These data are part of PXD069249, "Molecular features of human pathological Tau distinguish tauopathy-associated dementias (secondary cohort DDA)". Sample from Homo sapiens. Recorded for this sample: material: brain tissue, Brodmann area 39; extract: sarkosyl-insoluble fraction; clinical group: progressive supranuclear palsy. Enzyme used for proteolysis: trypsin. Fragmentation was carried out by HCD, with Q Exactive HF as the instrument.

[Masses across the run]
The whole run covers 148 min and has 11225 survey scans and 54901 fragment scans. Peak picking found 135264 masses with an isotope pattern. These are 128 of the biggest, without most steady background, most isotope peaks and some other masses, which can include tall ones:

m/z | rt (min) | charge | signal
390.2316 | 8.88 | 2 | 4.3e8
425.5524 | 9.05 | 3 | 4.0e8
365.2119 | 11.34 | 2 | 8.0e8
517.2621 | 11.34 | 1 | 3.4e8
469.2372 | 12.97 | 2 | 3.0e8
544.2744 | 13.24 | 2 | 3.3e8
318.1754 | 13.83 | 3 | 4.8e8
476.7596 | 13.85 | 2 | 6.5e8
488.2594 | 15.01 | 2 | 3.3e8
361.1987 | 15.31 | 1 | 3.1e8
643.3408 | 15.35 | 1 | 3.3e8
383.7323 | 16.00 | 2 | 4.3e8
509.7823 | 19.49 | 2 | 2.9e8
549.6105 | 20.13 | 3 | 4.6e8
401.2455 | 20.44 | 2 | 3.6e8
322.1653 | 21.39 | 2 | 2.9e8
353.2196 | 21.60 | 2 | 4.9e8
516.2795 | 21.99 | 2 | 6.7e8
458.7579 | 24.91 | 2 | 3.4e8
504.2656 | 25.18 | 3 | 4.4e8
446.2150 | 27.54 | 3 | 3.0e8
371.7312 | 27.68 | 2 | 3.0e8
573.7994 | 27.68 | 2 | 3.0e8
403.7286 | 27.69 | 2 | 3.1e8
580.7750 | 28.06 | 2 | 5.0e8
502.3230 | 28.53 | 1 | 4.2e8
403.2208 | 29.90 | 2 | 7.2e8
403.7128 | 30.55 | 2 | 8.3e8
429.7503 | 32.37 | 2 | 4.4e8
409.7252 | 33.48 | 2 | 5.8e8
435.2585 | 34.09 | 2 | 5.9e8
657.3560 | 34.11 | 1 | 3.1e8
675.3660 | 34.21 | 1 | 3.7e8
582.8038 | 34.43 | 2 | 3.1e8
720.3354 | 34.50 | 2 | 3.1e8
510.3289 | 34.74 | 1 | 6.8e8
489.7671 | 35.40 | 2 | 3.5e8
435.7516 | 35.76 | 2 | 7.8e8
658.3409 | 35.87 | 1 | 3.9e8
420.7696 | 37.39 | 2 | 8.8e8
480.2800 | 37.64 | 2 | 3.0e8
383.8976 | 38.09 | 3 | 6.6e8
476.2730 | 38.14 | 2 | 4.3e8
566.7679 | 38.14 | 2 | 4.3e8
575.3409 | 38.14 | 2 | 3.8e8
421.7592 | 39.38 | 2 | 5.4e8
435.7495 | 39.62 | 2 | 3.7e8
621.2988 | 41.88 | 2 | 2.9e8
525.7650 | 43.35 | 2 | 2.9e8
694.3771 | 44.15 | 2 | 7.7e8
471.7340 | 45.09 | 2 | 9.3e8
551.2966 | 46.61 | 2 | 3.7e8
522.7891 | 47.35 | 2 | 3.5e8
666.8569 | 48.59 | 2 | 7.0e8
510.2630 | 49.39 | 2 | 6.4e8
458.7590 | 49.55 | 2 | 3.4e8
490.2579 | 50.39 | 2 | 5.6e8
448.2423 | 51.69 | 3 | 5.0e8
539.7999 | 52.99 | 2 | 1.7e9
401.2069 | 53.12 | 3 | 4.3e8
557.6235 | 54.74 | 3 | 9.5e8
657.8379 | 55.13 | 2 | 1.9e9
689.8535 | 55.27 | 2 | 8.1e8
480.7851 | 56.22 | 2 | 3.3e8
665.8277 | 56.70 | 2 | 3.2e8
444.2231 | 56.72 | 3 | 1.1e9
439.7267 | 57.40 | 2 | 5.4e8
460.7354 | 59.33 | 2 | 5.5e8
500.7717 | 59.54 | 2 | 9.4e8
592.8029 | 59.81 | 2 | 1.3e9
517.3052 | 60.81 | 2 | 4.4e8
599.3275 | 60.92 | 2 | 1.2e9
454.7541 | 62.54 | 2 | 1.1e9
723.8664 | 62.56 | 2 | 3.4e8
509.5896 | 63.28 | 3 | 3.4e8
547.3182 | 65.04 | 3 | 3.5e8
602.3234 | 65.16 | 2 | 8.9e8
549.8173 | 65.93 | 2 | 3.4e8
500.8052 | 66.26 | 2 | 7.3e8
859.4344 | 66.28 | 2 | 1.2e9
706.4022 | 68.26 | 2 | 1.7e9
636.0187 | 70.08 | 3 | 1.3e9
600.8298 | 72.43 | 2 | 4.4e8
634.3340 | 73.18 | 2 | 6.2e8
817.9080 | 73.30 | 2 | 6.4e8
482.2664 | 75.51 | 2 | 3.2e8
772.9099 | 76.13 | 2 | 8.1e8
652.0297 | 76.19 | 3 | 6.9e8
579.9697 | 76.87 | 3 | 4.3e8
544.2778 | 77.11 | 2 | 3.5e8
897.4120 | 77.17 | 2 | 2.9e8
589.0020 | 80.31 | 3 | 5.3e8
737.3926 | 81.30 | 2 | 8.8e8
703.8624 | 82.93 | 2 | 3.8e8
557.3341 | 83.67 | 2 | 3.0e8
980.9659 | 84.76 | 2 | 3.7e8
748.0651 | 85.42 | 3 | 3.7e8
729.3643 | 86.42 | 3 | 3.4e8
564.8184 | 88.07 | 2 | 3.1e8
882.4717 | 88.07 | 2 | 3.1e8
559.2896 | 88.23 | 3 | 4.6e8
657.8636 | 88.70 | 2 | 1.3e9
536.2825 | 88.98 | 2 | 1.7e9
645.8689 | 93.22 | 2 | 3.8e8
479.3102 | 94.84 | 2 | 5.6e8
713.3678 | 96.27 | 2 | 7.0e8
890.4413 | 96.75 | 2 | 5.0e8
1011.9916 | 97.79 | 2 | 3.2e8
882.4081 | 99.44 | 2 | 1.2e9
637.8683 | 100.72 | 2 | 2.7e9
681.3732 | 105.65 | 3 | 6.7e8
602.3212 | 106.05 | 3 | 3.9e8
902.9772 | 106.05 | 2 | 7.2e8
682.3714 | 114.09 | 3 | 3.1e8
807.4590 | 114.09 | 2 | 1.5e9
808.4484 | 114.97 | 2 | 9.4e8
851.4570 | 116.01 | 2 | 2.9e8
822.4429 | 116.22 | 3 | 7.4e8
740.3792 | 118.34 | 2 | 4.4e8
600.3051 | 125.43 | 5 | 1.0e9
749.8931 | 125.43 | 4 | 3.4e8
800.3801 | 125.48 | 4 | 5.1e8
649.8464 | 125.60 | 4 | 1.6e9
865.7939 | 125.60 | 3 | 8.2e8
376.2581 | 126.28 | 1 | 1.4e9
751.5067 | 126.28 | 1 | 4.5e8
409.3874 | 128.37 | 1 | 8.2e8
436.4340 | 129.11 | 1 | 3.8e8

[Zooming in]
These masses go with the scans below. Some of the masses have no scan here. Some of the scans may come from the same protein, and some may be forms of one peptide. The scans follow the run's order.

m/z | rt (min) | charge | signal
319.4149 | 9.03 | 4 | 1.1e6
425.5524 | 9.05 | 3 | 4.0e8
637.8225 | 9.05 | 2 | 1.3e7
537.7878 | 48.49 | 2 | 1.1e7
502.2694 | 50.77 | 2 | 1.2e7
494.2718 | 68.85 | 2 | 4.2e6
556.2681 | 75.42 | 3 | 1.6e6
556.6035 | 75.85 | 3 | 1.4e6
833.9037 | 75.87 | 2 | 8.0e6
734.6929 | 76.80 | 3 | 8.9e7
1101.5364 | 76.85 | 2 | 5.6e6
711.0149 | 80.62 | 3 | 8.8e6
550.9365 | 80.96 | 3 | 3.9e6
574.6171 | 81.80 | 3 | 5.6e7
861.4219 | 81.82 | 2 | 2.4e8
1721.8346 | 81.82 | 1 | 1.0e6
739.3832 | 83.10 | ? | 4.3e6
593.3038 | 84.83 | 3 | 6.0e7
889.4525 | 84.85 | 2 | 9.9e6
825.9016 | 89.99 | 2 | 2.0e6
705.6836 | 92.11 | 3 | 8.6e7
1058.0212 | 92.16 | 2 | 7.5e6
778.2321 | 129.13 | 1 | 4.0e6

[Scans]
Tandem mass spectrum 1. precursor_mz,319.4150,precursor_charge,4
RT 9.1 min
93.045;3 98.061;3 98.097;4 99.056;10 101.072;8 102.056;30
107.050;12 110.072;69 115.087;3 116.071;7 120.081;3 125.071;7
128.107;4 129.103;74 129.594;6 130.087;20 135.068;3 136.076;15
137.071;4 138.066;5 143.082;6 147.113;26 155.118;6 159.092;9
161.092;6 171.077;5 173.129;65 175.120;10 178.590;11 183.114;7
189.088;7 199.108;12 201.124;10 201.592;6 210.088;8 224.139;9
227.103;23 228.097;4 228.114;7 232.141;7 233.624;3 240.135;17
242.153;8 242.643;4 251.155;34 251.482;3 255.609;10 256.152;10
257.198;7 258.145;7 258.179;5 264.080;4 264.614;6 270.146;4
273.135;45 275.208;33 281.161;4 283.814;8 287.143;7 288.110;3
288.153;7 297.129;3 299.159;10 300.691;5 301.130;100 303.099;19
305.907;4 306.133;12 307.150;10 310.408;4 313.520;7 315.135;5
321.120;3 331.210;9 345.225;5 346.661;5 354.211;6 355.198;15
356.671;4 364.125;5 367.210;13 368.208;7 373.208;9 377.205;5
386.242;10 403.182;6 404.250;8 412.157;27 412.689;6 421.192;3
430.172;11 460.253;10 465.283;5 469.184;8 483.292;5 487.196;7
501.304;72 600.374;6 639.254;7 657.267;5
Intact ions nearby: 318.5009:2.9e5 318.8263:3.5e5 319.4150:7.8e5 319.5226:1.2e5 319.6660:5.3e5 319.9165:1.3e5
Marked peaks: 147.113 y1+; 275.208 y2+; 404.250 y3+; 501.304 y4+; 251.155 y4++; 600.374 y5+; 300.691 y5++; 301.130 b2+; 430.172 b3+; 487.196 b4+; 129.103 y1-H2O+; 130.087 y1-NH3+; 257.198 y2-H2O+; 258.179 y2-NH3+; 129.594 y2-NH3++; 386.242 y3-H2O+; 483.292 y4-H2O+; 242.153 y4-H2O++; 242.643 y4-NH3++; 469.184 b4-H2O+; 657.267 b6-H2O+; 273.135 a2+; 161.092 internal ST-CO; 171.077 internal ST-H2O; 173.129 internal TV-CO; 183.114 internal TV-H2O; 189.088 internal ST; 199.108 internal PE-CO; 201.124 internal TV; 227.103 internal PE; 240.135 internal EK-H2O; 258.145 internal EK; 270.146 internal STV-H2O; 288.153 internal STV; 355.198 internal PEK; 102.056 Imm-E; 110.072 Imm-H; 136.076 Imm-Y
ID: HYEGSTVPEKK
Confidence: firm
Source protein: Haptoglobin (HP, P00738)

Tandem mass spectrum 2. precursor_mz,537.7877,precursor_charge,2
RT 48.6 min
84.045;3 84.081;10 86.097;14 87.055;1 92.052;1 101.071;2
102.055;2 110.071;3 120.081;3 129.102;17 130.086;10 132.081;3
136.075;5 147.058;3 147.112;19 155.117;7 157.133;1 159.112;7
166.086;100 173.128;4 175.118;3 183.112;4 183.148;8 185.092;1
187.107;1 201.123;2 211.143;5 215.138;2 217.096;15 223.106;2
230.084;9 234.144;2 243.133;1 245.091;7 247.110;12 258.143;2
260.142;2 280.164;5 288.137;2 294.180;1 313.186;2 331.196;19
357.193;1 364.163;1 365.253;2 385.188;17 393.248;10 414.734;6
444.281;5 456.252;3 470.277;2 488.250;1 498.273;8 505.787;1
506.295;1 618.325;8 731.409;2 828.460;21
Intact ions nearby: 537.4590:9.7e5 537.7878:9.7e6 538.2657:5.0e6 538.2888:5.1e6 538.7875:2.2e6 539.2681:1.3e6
Marked peaks: 147.112 y1+; 234.144 y2+; 331.196 y3+; 444.281 y4+; 618.325 y5+; 731.409 y6+; 828.460 y7+; 414.734 y7++; 488.250 y8++; 247.110 b2+; 129.102 y1-H2O+; 130.086 y1-NH3+; 313.186 y3-H2O+; 456.252 y8-CH4SO++; 183.112 b2-CH4SO+; 280.164 b3-CH4SO+; 393.248 b4-CH4SO+; 505.787 precursor-CH4SO++; 385.188 internal PIC[Propionamide]; 498.273 internal PIC[Propionamide]L; 84.081 Imm-K-NH3; 86.097 Imm-L/I
ID: VM[Oxidation]PIC[Propionamide]LPSK
Confidence: good
Source protein: Haptoglobin (HP, P00738) (or a close relative)

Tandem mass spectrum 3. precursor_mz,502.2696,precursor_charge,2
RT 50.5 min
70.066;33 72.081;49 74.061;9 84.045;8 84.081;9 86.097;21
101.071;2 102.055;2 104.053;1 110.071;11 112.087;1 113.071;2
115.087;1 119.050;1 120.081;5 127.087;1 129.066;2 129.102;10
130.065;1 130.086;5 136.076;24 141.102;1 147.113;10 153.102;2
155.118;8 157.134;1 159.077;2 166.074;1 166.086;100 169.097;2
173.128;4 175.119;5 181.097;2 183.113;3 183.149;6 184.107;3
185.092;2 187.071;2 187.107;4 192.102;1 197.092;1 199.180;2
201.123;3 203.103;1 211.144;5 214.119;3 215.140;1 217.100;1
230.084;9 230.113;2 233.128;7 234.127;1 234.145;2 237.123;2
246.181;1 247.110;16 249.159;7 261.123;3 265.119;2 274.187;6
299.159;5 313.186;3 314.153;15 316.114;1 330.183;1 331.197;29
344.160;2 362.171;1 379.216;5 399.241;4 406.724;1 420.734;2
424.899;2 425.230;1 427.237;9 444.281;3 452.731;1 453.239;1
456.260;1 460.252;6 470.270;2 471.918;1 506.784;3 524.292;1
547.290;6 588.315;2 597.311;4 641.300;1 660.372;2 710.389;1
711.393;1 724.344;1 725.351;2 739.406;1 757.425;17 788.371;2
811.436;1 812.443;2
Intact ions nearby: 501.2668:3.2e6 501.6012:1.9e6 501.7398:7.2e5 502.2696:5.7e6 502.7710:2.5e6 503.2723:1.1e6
Relative to scan 2, this peptide measures about 71.04 Da lighter. The peaks in common include scan 2's b2+, y1+, y2+, y3+ and y4+. Moved by the same mass, divided by the ion's charge: that scan's y5+ to 547.290, y6+ to 660.372, y7+ to 757.425, y7++ to 379.216, y8++ to 452.731.
Marked peaks: 147.113 y1+; 234.145 y2+; 331.197 y3+; 444.281 y4+; 547.290 y5+; 660.372 y6+; 757.425 y7+; 379.216 y7++; 452.731 y8++; 247.110 b2+; 344.160 b3+; 129.102 y1-H2O+; 130.086 y1-NH3+; 313.186 y3-H2O+; 420.734 y8-CH4SO++; 183.113 b2-CH4SO+; 470.270 precursor-CH4SO++; 314.153 internal PIC; 330.183 internal ICL; 427.237 internal PICL; 524.292 internal PICLP; 70.066 Imm-P; 72.081 Imm-V; 84.081 Imm-K-NH3; 86.097 Imm-L/I; 104.053 Imm-M
ID: VM[Oxidation]PICLPSK
Confidence: firm
Source protein: Haptoglobin (HP, P00738) (or a close relative)
Probably co-isolated: AGTPYTVTLHGEVR/3 at m/z 500.93, with 129.066 b2+; 175.119 y1+; 230.113 b3+; 274.187 y2+; 460.252 y4+; 597.311 y5+; 710.389 y6+; 811.436 y7+

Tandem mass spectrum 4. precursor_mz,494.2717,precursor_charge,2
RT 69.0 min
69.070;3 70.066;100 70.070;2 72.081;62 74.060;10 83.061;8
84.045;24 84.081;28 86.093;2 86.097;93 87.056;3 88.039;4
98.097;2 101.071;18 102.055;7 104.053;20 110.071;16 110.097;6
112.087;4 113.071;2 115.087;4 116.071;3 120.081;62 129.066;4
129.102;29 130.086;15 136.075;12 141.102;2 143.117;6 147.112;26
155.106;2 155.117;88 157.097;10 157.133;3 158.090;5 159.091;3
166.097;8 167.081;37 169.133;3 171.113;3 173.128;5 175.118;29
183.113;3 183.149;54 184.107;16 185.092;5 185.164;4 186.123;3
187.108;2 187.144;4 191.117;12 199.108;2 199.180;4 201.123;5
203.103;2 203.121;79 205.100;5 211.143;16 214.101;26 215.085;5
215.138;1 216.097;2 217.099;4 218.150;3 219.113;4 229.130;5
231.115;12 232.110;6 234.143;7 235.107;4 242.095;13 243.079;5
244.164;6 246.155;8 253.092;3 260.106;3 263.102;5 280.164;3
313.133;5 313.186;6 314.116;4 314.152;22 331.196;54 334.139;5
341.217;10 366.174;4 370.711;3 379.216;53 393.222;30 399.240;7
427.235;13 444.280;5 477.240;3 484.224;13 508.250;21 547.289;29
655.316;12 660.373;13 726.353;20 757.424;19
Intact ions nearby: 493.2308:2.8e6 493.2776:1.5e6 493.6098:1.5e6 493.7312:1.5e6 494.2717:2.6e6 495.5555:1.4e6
Compared with scan 3, this peptide measures about 16.00 Da lighter. Recurring here: that scan's y1+, y2+, y3+, y4+, y5+, y6+, y7+ and y7++. Moved by the same mass: scan 3's b2+ to 231.115.
Marked peaks: 147.112 y1+; 234.143 y2+; 331.196 y3+; 444.280 y4+; 547.289 y5+; 660.373 y6+; 757.424 y7+; 379.216 y7++; 231.115 b2+; 129.102 y1-H2O+; 130.086 y1-NH3+; 313.186 y3-H2O+; 203.121 a2+; 157.097 internal PS-CO; 167.081 internal PS-H2O; 183.149 internal PI-CO; 185.092 internal PS; 211.143 internal PI; 217.099 internal IC; 314.152 internal PIC; 427.235 internal PICL; 70.066 Imm-P; 72.081 Imm-V; 84.081 Imm-K-NH3; 86.097 Imm-L/I; 104.053 Imm-M
ID: VMPICLPSK
Confidence: firm
Source protein: Haptoglobin (HP, P00738) (or a close relative)
Probably co-isolated: QMAFDFAR/2 at m/z 493.23, with 175.118 y1+; 246.155 y2+; 260.106 b2+; 393.222 y3+; 508.250 y4+; 655.316 y5+; 726.353 y6+

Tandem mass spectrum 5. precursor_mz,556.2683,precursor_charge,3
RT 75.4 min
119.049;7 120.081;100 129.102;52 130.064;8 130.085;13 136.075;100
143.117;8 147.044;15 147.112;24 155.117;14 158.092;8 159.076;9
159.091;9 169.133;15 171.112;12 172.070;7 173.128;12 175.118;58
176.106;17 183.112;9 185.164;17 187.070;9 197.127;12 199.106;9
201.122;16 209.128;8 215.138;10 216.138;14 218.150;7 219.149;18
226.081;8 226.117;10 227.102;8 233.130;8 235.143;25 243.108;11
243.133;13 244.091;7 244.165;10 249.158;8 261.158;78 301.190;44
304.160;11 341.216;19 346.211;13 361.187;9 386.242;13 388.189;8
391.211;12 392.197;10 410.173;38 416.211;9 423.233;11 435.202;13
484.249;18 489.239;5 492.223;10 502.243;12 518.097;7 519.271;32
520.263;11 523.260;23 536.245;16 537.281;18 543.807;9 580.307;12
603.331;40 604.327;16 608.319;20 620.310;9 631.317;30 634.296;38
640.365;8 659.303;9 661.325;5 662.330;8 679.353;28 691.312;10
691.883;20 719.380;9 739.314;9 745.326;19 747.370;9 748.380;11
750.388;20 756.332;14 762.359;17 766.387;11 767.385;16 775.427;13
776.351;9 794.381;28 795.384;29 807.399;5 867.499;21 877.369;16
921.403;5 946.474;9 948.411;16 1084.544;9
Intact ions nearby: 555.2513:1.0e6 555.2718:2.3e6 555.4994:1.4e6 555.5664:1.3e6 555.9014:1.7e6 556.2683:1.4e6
Marked peaks: 175.118 y1+; 391.211 y3+; 519.271 y4+; 634.296 y5+; 762.359 y6+; 877.369 y7+; 948.411 y8+; 410.173 b3+; 523.260 b4+; 620.310 b5+; 719.380 b6+; 158.092 y1-NH3+; 502.243 y4-NH3+; 745.326 y6-NH3+; 235.143 a2+; 136.075 Imm-Y
ID: YVM[Oxidation]LPVADQDQCIR
Confidence: firm
Source protein: Haptoglobin (HP, P00738)
Probably co-isolated: TRPEFYLNSYMNK/3 at m/z 554.94, with 147.112 y1+; 392.197 y3+; 484.249 b4+; 631.317 b5+; 756.332 y6+; 794.381 b6+

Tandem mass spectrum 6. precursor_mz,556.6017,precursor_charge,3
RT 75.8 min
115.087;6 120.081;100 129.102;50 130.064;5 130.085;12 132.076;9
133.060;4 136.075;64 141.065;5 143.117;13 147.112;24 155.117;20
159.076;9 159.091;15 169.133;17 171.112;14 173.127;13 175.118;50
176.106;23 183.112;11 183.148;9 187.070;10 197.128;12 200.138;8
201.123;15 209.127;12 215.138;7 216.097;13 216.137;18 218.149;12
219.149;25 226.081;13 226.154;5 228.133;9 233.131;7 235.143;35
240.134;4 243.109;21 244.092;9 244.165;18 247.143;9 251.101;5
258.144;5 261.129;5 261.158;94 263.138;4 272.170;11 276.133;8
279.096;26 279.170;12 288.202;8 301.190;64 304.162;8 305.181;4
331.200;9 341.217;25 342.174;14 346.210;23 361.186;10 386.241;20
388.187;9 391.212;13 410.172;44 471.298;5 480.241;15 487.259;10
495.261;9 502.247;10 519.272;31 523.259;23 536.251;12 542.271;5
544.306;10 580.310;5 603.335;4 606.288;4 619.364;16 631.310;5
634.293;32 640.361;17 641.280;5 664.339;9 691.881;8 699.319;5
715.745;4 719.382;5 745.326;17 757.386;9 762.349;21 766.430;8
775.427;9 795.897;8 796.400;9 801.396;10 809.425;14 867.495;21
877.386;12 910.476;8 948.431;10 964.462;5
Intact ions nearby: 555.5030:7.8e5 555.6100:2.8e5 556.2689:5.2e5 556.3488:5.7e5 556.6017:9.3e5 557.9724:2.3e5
Marked peaks: 175.118 y1+; 288.202 y2+; 391.212 y3+; 519.272 y4+; 634.293 y5+; 762.349 y6+; 877.386 y7+; 948.431 y8+; 263.138 b2+; 410.172 b3+; 523.259 b4+; 719.382 b6+; 502.247 y4-NH3+; 745.326 y6-NH3+; 235.143 a2+; 495.261 a4+; 136.075 Imm-Y
ID: YVM[Oxidation]LPVADQDQCIR via the M+1 peak
Confidence: firm
Source protein: Haptoglobin (HP, P00738)

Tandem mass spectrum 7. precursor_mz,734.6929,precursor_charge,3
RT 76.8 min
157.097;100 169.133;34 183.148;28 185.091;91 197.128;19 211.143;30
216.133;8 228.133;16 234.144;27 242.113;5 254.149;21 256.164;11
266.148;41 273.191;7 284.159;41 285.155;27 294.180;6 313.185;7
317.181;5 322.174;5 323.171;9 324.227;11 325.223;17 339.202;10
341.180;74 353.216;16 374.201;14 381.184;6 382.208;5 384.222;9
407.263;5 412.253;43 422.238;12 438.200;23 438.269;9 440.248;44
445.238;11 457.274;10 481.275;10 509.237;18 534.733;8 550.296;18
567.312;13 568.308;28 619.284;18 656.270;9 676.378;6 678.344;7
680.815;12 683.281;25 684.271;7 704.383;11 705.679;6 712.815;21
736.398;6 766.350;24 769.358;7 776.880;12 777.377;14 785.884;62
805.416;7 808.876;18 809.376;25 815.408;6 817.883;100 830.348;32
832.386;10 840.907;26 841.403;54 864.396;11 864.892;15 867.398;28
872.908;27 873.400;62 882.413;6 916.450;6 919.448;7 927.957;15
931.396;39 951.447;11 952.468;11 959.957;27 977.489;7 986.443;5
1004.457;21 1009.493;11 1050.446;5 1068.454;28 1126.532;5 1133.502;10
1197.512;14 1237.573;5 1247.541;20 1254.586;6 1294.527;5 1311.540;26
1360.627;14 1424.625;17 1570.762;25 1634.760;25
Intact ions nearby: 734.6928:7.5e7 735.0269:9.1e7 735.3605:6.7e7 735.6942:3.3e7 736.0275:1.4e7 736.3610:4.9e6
Marked peaks: 234.144 y2+; 438.200 y4+; 509.237 y5+; 683.281 y6+; 830.348 y7+; 931.396 y8+; 1068.454 y9+; 534.733 y9++; 1311.540 y11+; 656.270 y11++; 1424.625 y12+; 712.815 y12++; 769.358 y13++; 1634.760 y14+; 817.883 y14++; 959.957 y17++; 1009.493 y18++; 705.679 y19+++; 185.091 b2+; 284.159 b3+; 341.180 b4+; 440.248 b5+; 568.308 b6+; 216.133 y2-H2O+; 317.181 y3-CH4SO+; 374.201 y4-CH4SO+; 445.238 y5-CH4SO+; 619.284 y6-CH4SO+; 766.350 y7-CH4SO+; 867.398 y8-CH4SO+; 1004.457 y9-CH4SO+; 1050.446 y9-H2O+; 1133.502 y10-CH4SO+; 1247.541 y11-CH4SO+; 1360.627 y12-CH4SO+; 680.815 y12-CH4SO++; 1570.762 y14-CH4SO+; 785.884 y14-CH4SO++; 808.876 y14-H2O++; 809.376 y14-NH3++; 872.908 y15-H2O++; 873.400 y15-NH3++; 927.957 y17-CH4SO++; 951.447 y17-NH3++; 977.489 y18-CH4SO++; 266.148 b3-H2O+; 323.171 b4-H2O+; 422.238 b5-H2O+; 550.296 b6-H2O+; 678.344 b13-NH3++; 157.097 a2+; 256.164 a3+; 313.185 a4+; 412.253 a5+; 169.133 internal PV-CO; 183.148 internal PI-CO; 197.128 internal PV; 211.143 internal PI; 228.133 internal VQ; 254.149 internal PVG; 285.155 internal GVQ; 324.227 internal PIL; 339.202 internal QPI; 353.216 internal PVGV; 382.208 internal GVQP; 384.222 internal VGVQ; 438.269 internal VQPI; 481.275 internal PVGVQ; 567.312 internal PILNE
ID: SPVGVQPILNEHTFC[Propionamide]AGM[Oxidation]SK
Confidence: good
Source protein: Haptoglobin (HP, P00738)

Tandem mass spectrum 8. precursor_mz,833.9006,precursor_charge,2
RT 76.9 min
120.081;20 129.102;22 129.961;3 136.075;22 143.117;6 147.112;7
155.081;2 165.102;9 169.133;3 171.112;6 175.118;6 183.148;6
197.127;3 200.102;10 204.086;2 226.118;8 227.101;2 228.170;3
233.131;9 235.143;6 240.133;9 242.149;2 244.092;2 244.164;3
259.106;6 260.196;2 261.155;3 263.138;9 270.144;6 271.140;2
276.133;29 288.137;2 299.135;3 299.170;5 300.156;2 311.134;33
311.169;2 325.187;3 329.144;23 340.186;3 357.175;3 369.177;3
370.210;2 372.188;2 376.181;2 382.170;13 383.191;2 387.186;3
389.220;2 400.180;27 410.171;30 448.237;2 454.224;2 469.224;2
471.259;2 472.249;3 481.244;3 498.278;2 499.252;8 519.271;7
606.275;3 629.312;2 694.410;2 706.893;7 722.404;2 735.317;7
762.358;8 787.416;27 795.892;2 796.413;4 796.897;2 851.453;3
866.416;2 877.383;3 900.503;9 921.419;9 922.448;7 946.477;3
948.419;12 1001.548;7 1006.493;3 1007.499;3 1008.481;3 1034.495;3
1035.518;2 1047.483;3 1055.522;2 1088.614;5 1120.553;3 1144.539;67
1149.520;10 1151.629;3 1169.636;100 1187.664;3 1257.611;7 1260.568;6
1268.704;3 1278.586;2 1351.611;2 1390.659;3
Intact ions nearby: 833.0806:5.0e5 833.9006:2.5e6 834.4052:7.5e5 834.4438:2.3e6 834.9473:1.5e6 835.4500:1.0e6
Same neutral mass as scan 5, at another charge. Recurring here: scan 5's b3+, y1+, y4+, y6+, y7+ and y8+.
Marked peaks: 175.118 y1+; 519.271 y4+; 762.358 y6+; 877.383 y7+; 948.419 y8+; 1047.483 y9+; 1144.539 y10+; 1257.611 y11+; 629.312 y11++; 263.138 b2+; 410.171 b3+; 235.143 a2+; 383.191 internal PVAD; 136.075 Imm-Y
ID: YVM[Oxidation]LPVADQDQCIR
Confidence: firm
Source protein: Haptoglobin (HP, P00738)
Probably co-isolated: EAQAVPATLPELEATK/2 at m/z 834.45, with 147.112 y1+; 329.144 b3+; 400.180 b4+; 448.237 y4+; 499.252 b5+; 787.416 y7+; 900.503 y8+; 1001.548 y9+; 1169.636 y11+; 1268.704 y12+

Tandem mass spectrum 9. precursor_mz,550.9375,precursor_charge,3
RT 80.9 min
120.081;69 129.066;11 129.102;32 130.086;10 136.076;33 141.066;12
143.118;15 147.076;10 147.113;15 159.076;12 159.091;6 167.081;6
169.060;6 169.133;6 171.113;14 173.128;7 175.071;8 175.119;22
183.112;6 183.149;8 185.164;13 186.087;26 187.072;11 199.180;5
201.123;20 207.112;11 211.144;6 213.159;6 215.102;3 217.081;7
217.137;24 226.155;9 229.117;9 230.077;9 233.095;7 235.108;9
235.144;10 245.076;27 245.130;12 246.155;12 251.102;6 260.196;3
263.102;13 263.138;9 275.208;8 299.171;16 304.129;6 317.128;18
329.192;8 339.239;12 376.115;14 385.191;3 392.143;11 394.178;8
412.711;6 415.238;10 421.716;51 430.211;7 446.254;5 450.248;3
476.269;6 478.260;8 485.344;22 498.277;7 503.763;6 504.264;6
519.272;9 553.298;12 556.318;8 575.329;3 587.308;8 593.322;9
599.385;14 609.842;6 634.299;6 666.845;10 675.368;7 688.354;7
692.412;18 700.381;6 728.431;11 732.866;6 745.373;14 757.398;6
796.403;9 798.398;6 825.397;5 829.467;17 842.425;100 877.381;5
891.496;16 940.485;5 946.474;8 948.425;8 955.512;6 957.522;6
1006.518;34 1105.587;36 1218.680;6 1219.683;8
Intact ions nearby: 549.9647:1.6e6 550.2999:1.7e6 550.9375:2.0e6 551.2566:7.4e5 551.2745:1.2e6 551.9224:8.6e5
Relative to scan 5, this peptide measures about 15.99 Da lighter. The peaks in common include that scan's y1+, y4+, y5+, y7+ and y8+. Moved by the same mass: scan 5's b3+ to 394.178.
Marked peaks: 175.119 y1+; 519.272 y4+; 634.299 y5+; 877.381 y7+; 948.425 y8+; 263.138 b2+; 394.178 b3+; 245.130 b2-H2O+; 235.144 a2+; 136.076 Imm-Y
ID: YVMLPVADQDQCIR
Confidence: good
Source protein: Haptoglobin (HP, P00738)
Probably co-isolated: LGQMIVDYENPLKK/3 at m/z 549.96, with 147.113 y1+; 171.113 b2+; 275.208 y2+; 299.171 b3+; 430.211 b4+; 485.344 y4+; 599.385 y5+; 728.431 y6+; 891.496 y7+; 1006.518 y8+; 1105.587 y9+; 1218.680 y10+

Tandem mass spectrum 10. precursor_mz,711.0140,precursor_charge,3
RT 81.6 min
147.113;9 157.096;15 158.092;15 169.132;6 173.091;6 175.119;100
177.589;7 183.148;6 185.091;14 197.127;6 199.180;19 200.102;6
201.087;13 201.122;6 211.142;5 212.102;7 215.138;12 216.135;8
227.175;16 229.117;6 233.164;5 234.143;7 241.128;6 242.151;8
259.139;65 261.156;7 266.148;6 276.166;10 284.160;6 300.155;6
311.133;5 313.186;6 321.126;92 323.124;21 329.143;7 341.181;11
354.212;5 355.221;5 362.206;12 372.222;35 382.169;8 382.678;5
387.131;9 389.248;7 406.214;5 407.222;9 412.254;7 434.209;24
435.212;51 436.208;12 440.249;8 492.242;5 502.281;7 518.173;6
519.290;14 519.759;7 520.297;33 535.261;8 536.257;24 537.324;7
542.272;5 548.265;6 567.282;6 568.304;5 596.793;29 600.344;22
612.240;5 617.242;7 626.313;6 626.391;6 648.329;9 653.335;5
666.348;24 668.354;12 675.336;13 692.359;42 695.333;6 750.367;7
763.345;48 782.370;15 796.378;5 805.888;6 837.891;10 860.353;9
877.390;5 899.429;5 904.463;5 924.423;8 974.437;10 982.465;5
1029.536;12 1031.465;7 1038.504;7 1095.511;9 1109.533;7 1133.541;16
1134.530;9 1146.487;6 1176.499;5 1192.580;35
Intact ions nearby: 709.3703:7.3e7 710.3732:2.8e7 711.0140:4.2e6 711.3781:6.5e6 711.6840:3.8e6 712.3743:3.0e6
Relative to scan 7, the neutral mass is about 71.04 Da lighter. Shared peaks include that scan's b2+, b3+, b4+, b5+, b6+ and y2+. Shifted by that mass, divided by the ion's charge: scan 7's y6+ to 612.240, y8+ to 860.353, y14++ to 782.370.
Marked peaks: 147.113 y1+; 234.143 y2+; 612.240 y6+; 860.353 y8+; 782.370 y14++; 185.091 b2+; 284.160 b3+; 341.181 b4+; 440.249 b5+; 568.304 b6+; 216.135 y2-H2O+; 1176.499 y11-CH4SO+; 750.367 y14-CH4SO++; 837.891 y15-NH3++; 266.148 b3-H2O+; 648.329 b7-NH3+; 157.096 a2+; 313.186 a4+; 412.254 a5+
ID: SPVGVQPILNEHTFCAGM[Oxidation]SK
Confidence: good
Source protein: Haptoglobin (HP, P00738)

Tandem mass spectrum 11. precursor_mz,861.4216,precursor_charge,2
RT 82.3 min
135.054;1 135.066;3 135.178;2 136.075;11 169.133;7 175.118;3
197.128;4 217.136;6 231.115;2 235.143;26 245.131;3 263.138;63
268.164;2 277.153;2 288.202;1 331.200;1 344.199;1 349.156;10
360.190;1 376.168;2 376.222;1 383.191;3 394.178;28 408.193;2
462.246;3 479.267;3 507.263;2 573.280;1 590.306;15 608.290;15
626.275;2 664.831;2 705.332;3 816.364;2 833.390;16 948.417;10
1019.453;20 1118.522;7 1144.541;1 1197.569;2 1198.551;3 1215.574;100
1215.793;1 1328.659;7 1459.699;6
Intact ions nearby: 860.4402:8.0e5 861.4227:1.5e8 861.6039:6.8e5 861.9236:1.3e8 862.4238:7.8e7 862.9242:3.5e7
Compared with scan 9, this peptide measures about 71.04 Da heavier. Shared peaks include scan 9's b2+, b3+ and y1+. Moved by the same mass: scan 9's y4+ to 590.306, y5+ to 705.332, y7+ to 948.417, y8+ to 1019.453.
Marked peaks: 175.118 y1+; 288.202 y2+; 462.246 y3+; 590.306 y4+; 705.332 y5+; 833.390 y6+; 948.417 y7+; 1019.453 y8+; 1118.522 y9+; 1215.574 y10+; 608.290 y10++; 1328.659 y11+; 664.831 y11++; 1459.699 y12+; 263.138 b2+; 394.178 b3+; 507.263 b4+; 573.280 y4-NH3+; 816.364 y6-NH3+; 1197.569 y10-H2O+; 1198.551 y10-NH3+; 245.131 b2-H2O+; 376.168 b3-H2O+; 235.143 a2+; 479.267 a4+; 169.133 internal PV-CO; 197.128 internal PV; 231.115 internal VM; 268.164 internal PVA; 344.199 internal VML; 383.191 internal PVAD; 626.275 internal PVADQD; 136.075 Imm-Y
ID: YVMLPVADQDQC[Propionamide]IR
Confidence: good
Source protein: Haptoglobin (HP, P00738)

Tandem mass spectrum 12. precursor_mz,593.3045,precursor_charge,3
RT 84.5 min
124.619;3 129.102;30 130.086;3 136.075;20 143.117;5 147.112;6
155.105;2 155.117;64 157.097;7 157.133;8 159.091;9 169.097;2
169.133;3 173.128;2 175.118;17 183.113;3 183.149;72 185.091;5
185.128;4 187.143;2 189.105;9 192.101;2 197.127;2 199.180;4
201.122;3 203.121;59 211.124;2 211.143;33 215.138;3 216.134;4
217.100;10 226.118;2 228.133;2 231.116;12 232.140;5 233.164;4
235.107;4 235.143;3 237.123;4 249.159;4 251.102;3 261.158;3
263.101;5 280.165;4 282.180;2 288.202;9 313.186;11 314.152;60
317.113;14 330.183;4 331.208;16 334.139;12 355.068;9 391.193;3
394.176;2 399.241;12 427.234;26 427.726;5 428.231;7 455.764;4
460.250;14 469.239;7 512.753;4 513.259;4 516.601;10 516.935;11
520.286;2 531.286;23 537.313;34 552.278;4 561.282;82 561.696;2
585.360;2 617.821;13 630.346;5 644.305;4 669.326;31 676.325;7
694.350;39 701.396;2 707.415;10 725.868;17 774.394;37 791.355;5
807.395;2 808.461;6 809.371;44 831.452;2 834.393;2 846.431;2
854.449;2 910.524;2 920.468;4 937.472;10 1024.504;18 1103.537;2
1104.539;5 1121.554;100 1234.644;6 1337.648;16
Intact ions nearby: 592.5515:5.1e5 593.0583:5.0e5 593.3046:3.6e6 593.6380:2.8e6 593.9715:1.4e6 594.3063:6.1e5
Relative to scan 4, this peptide measures about 790.36 Da heavier. Shared peaks include scan 4's b2+. Moved by the same mass: that scan's y1+ to 937.472 (y8+ here), y2+ to 1024.504 (y9+ here), y3+ to 1121.554 (y10+ here), y4+ to 1234.644 (y11+ here), y5+ to 1337.648 (y12+ here).
Marked peaks: 175.118 y1+; 232.140 y2+; 331.208 y3+; 460.250 y4+; 531.286 y5+; 694.350 y6+; 809.371 y7+; 937.472 y8+; 469.239 y8++; 1024.504 y9+; 512.753 y9++; 1121.554 y10+; 561.282 y10++; 1234.644 y11+; 617.821 y11++; 1337.648 y12+; 669.326 y12++; 725.868 y13++; 774.394 y14++; 516.601 y14+++; 231.116 b2+; 1103.537 y10-H2O+; 552.278 y10-H2O++; 203.121 a2+; 129.102 internal VG-CO; 157.097 internal VG; 183.149 internal PI-CO; 185.091 internal PS; 189.105 internal IC-CO; 211.143 internal PI; 216.134 internal SK; 217.100 internal IC; 235.107 internal YA; 313.186 internal PSK; 314.152 internal PIC; 330.183 internal ICL; 427.234 internal PICL; 136.075 Imm-Y; 513.259 y9++ M+1; 516.935 y14+++ M+1
ID: VMPICLPSKDYAEVGR
Confidence: firm
Source protein: Haptoglobin (HP, P00738)

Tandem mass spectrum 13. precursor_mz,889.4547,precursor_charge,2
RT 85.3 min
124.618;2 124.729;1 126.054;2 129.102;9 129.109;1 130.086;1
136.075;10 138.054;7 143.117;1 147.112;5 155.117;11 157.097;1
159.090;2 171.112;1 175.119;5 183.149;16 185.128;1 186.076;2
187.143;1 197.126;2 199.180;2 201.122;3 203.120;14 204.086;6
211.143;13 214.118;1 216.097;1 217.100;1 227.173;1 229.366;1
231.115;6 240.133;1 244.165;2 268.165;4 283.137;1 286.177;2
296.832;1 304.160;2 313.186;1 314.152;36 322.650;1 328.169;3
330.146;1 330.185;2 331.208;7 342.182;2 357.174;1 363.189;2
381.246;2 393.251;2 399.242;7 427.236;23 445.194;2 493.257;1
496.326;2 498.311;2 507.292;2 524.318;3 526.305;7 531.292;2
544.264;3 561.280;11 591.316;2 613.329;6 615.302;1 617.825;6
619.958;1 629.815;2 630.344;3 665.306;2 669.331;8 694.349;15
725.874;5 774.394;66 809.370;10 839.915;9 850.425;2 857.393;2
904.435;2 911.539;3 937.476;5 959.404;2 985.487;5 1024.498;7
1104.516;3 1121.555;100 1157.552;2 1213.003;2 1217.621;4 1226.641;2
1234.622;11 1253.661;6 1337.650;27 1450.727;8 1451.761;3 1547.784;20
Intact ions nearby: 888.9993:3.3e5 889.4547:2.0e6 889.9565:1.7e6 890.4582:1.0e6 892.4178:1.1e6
The same neutral mass as scan 12, in a different charge state. Recurring here: scan 12's y10+, y10++, y11+, y11++, y12+, y12++, y13++ and y14++.
Marked peaks: 175.119 y1+; 331.208 y3+; 531.292 y5+; 694.349 y6+; 809.370 y7+; 937.476 y8+; 1024.498 y9+; 1121.555 y10+; 561.280 y10++; 1234.622 y11+; 617.825 y11++; 1337.650 y12+; 669.331 y12++; 1450.727 y13+; 725.874 y13++; 1547.784 y14+; 774.394 y14++; 839.915 y15++; 231.115 b2+; 328.169 b3+; 544.264 b5+; 1104.516 y10-NH3+; 1217.621 y11-NH3+; 615.302 b11-H2O++; 203.120 a2+; 129.102 internal VG-CO; 157.097 internal VG; 183.149 internal PI-CO; 211.143 internal PI; 217.100 internal IC; 313.186 internal PSK; 314.152 internal PIC; 330.185 internal ICL; 342.182 internal MPI; 357.174 internal AEVG; 427.236 internal PICL; 445.194 internal MPIC; 136.075 Imm-Y
ID: VMPICLPSKDYAEVGR
Confidence: firm
Source protein: Haptoglobin (HP, P00738)

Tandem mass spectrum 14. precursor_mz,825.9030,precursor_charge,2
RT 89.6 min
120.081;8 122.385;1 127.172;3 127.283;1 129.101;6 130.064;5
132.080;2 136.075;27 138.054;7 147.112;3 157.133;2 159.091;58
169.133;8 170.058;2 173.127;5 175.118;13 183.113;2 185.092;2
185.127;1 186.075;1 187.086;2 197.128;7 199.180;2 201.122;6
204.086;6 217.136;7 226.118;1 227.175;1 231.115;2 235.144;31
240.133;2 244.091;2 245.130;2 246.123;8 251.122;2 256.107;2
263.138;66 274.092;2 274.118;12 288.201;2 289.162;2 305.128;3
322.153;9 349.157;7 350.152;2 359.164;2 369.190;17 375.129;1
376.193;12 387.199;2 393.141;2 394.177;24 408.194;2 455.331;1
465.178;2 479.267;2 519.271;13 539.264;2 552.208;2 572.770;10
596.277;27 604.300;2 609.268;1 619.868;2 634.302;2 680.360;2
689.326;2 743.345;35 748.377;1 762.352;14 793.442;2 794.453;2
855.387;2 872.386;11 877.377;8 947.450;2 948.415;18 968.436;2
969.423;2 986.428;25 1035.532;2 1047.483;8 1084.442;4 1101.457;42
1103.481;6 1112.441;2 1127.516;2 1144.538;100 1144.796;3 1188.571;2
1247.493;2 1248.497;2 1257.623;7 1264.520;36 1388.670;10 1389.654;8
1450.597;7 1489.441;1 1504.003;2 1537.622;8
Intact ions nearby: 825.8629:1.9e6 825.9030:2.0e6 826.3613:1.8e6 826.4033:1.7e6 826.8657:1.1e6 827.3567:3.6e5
The same neutral mass as scan 9, at another charge, but 9 min later. Shared peaks include that scan's b2+, b3+, y1+, y4+, y5+, y7+ and y8+.
Marked peaks: 175.118 y1+; 288.201 y2+; 519.271 y4+; 634.302 y5+; 762.352 y6+; 877.377 y7+; 948.415 y8+; 1047.483 y9+; 1144.538 y10+; 572.770 y10++; 1257.623 y11+; 1388.670 y12+; 263.138 b2+; 394.177 b3+; 1127.516 y10-NH3+; 245.130 b2-H2O+; 235.144 a2+; 169.133 internal PV-CO; 197.128 internal PV; 231.115 internal VM; 244.091 internal DQ; 136.075 Imm-Y
ID: YVMLPVADQDQCIR
Confidence: firm
Source protein: Haptoglobin (HP, P00738)

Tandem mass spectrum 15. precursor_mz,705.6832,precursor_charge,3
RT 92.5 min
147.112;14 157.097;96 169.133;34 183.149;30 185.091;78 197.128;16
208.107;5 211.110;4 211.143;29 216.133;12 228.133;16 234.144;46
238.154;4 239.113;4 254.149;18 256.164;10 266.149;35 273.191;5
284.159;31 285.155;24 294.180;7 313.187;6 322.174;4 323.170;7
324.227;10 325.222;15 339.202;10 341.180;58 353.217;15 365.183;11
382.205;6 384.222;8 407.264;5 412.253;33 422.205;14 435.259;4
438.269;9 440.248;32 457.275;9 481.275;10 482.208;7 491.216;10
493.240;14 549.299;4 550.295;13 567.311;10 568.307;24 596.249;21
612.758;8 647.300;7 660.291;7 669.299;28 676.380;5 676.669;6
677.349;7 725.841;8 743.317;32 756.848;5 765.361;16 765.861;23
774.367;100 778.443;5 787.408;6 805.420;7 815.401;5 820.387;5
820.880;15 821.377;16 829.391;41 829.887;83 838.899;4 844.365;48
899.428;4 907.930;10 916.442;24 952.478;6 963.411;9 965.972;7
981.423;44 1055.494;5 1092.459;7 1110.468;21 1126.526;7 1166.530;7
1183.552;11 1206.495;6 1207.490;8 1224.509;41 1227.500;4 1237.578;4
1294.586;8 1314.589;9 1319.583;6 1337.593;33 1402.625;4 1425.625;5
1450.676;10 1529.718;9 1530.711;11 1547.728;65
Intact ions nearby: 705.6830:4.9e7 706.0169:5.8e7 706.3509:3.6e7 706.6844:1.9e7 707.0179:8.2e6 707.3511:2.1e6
Against scan 10, this peptide measures about 15.99 Da lighter. Shared peaks include that scan's b2+, b3+, b4+, b5+, b6+, y1+ and y2+. Moved by the same mass, divided by the ion's charge: that scan's y6+ to 596.249, y8+ to 844.365, y14++ to 774.367.
Marked peaks: 147.112 y1+; 234.144 y2+; 365.183 y3+; 422.205 y4+; 493.240 y5+; 596.249 y6+; 743.317 y7+; 844.365 y8+; 981.423 y9+; 491.216 y9++; 1110.468 y10+; 1224.509 y11+; 612.758 y11++; 1337.593 y12+; 669.299 y12++; 1450.676 y13+; 725.841 y13++; 1547.728 y14+; 774.367 y14++; 916.442 y17++; 965.972 y18++; 676.669 y19+++; 185.091 b2+; 284.159 b3+; 341.180 b4+; 440.248 b5+; 568.307 b6+; 778.443 b8+; 216.133 y2-H2O+; 963.411 y9-H2O+; 482.208 y9-H2O++; 1092.459 y10-H2O+; 1206.495 y11-H2O+; 1207.490 y11-NH3+; 1319.583 y12-H2O+; 660.291 y12-H2O++; 1529.718 y14-H2O+; 1530.711 y14-NH3+; 765.361 y14-H2O++; 765.861 y14-NH3++; 829.391 y15-H2O++; 829.887 y15-NH3++; 907.930 y17-NH3++; 266.149 b3-H2O+; 323.170 b4-H2O+; 550.295 b6-H2O+; 838.899 b16-NH3++; 157.097 a2+; 256.164 a3+; 313.187 a4+; 412.253 a5+; 169.133 internal PV-CO; 183.149 internal PI-CO; 197.128 internal PV; 211.143 internal PI; 228.133 internal VQ; 239.113 internal HT; 254.149 internal PVG; 285.155 internal GVQ; 324.227 internal PIL; 339.202 internal QPI; 353.217 internal PVGV; 382.205 internal GVQP; 384.222 internal VGVQ; 438.269 internal VQPI; 481.275 internal PVGVQ; 567.311 internal PILNE
ID: SPVGVQPILNEHTFCAGMSK
Confidence: firm
Source protein: Haptoglobin (HP, P00738)

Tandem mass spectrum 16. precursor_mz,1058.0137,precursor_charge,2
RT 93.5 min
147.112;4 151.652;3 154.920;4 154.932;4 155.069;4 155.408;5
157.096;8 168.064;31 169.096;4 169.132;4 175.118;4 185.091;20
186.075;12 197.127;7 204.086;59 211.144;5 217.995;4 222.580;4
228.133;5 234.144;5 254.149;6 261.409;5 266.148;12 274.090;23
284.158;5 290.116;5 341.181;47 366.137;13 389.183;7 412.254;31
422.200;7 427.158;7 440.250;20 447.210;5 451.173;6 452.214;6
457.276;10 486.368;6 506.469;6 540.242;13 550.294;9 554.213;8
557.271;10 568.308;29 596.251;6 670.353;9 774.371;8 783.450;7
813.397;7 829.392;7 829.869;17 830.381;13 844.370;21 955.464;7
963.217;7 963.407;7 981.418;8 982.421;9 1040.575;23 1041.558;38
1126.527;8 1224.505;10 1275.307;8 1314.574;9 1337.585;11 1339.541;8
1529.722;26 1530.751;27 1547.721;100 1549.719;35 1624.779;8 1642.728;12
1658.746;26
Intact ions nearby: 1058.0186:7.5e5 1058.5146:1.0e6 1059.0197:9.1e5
The same neutral mass as scan 15, in a different charge state. Recurring here: that scan's y4+, y6+, y8+, y9+, y11+, y12+, y14+ and y14++.
Marked peaks: 147.112 y1+; 234.144 y2+; 422.200 y4+; 596.251 y6+; 844.370 y8+; 981.418 y9+; 1224.505 y11+; 1337.585 y12+; 1547.721 y14+; 774.371 y14++; 185.091 b2+; 284.158 b3+; 341.181 b4+; 440.250 b5+; 568.308 b6+; 963.407 y9-H2O+; 1529.722 y14-H2O+; 1658.746 y15-NH3+; 829.392 y15-H2O++; 266.148 b3-H2O+; 550.294 b6-H2O+; 157.096 a2+; 412.254 a5+; 169.132 internal PV-CO; 197.127 internal PV; 211.144 internal PI; 228.133 internal VQ; 254.149 internal PVG; 982.421 y9+ M+1
ID: SPVGVQPILNEHTFCAGMSK
Confidence: good
Source protein: Haptoglobin (HP, P00738)

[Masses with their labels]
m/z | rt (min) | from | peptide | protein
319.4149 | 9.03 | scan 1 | HYEGSTVPEKK | HP
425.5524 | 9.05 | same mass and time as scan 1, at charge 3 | HYEGSTVPEKK | HP
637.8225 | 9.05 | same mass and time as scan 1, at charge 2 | HYEGSTVPEKK | HP
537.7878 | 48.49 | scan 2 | VM[Oxidation]PIC[Propionamide]LPSK | HP (or a close relative)
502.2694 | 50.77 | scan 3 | VM[Oxidation]PICLPSK | HP (or a close relative)
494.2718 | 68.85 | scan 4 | VMPICLPSK | HP (or a close relative)
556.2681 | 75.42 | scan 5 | YVM[Oxidation]LPVADQDQCIR | HP
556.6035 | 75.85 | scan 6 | YVM[Oxidation]LPVADQDQCIR via the M+1 peak | HP
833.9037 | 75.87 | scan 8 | YVM[Oxidation]LPVADQDQCIR | HP
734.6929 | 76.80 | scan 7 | SPVGVQPILNEHTFC[Propionamide]AGM[Oxidation]SK | HP
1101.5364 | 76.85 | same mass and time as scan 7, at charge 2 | SPVGVQPILNEHTFC[Propionamide]AGM[Oxidation]SK | HP
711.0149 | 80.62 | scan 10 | SPVGVQPILNEHTFCAGM[Oxidation]SK | HP
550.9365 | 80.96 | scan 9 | YVMLPVADQDQCIR | HP
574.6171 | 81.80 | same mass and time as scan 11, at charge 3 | YVMLPVADQDQC[Propionamide]IR | HP
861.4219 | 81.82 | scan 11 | YVMLPVADQDQC[Propionamide]IR | HP
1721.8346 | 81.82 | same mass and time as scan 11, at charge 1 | YVMLPVADQDQC[Propionamide]IR | HP
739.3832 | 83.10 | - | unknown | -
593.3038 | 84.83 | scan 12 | VMPICLPSKDYAEVGR | HP
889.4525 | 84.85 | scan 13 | VMPICLPSKDYAEVGR | HP
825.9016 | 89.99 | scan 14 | YVMLPVADQDQCIR | HP
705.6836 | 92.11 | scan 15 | SPVGVQPILNEHTFCAGMSK | HP
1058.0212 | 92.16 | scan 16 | SPVGVQPILNEHTFCAGMSK | HP
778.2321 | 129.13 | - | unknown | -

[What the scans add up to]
- Scans 1, 2, 3, 4, 5, 6, 7, 8, 9, 10, 11, 12, 13, 14, 15 and 16: 5 peptides of Haptoglobin (HP, P00738). These scans cover residues 262-277, 298-322 and 326-345 of its 406 residues. 1 of the peptides could also come from a close relative.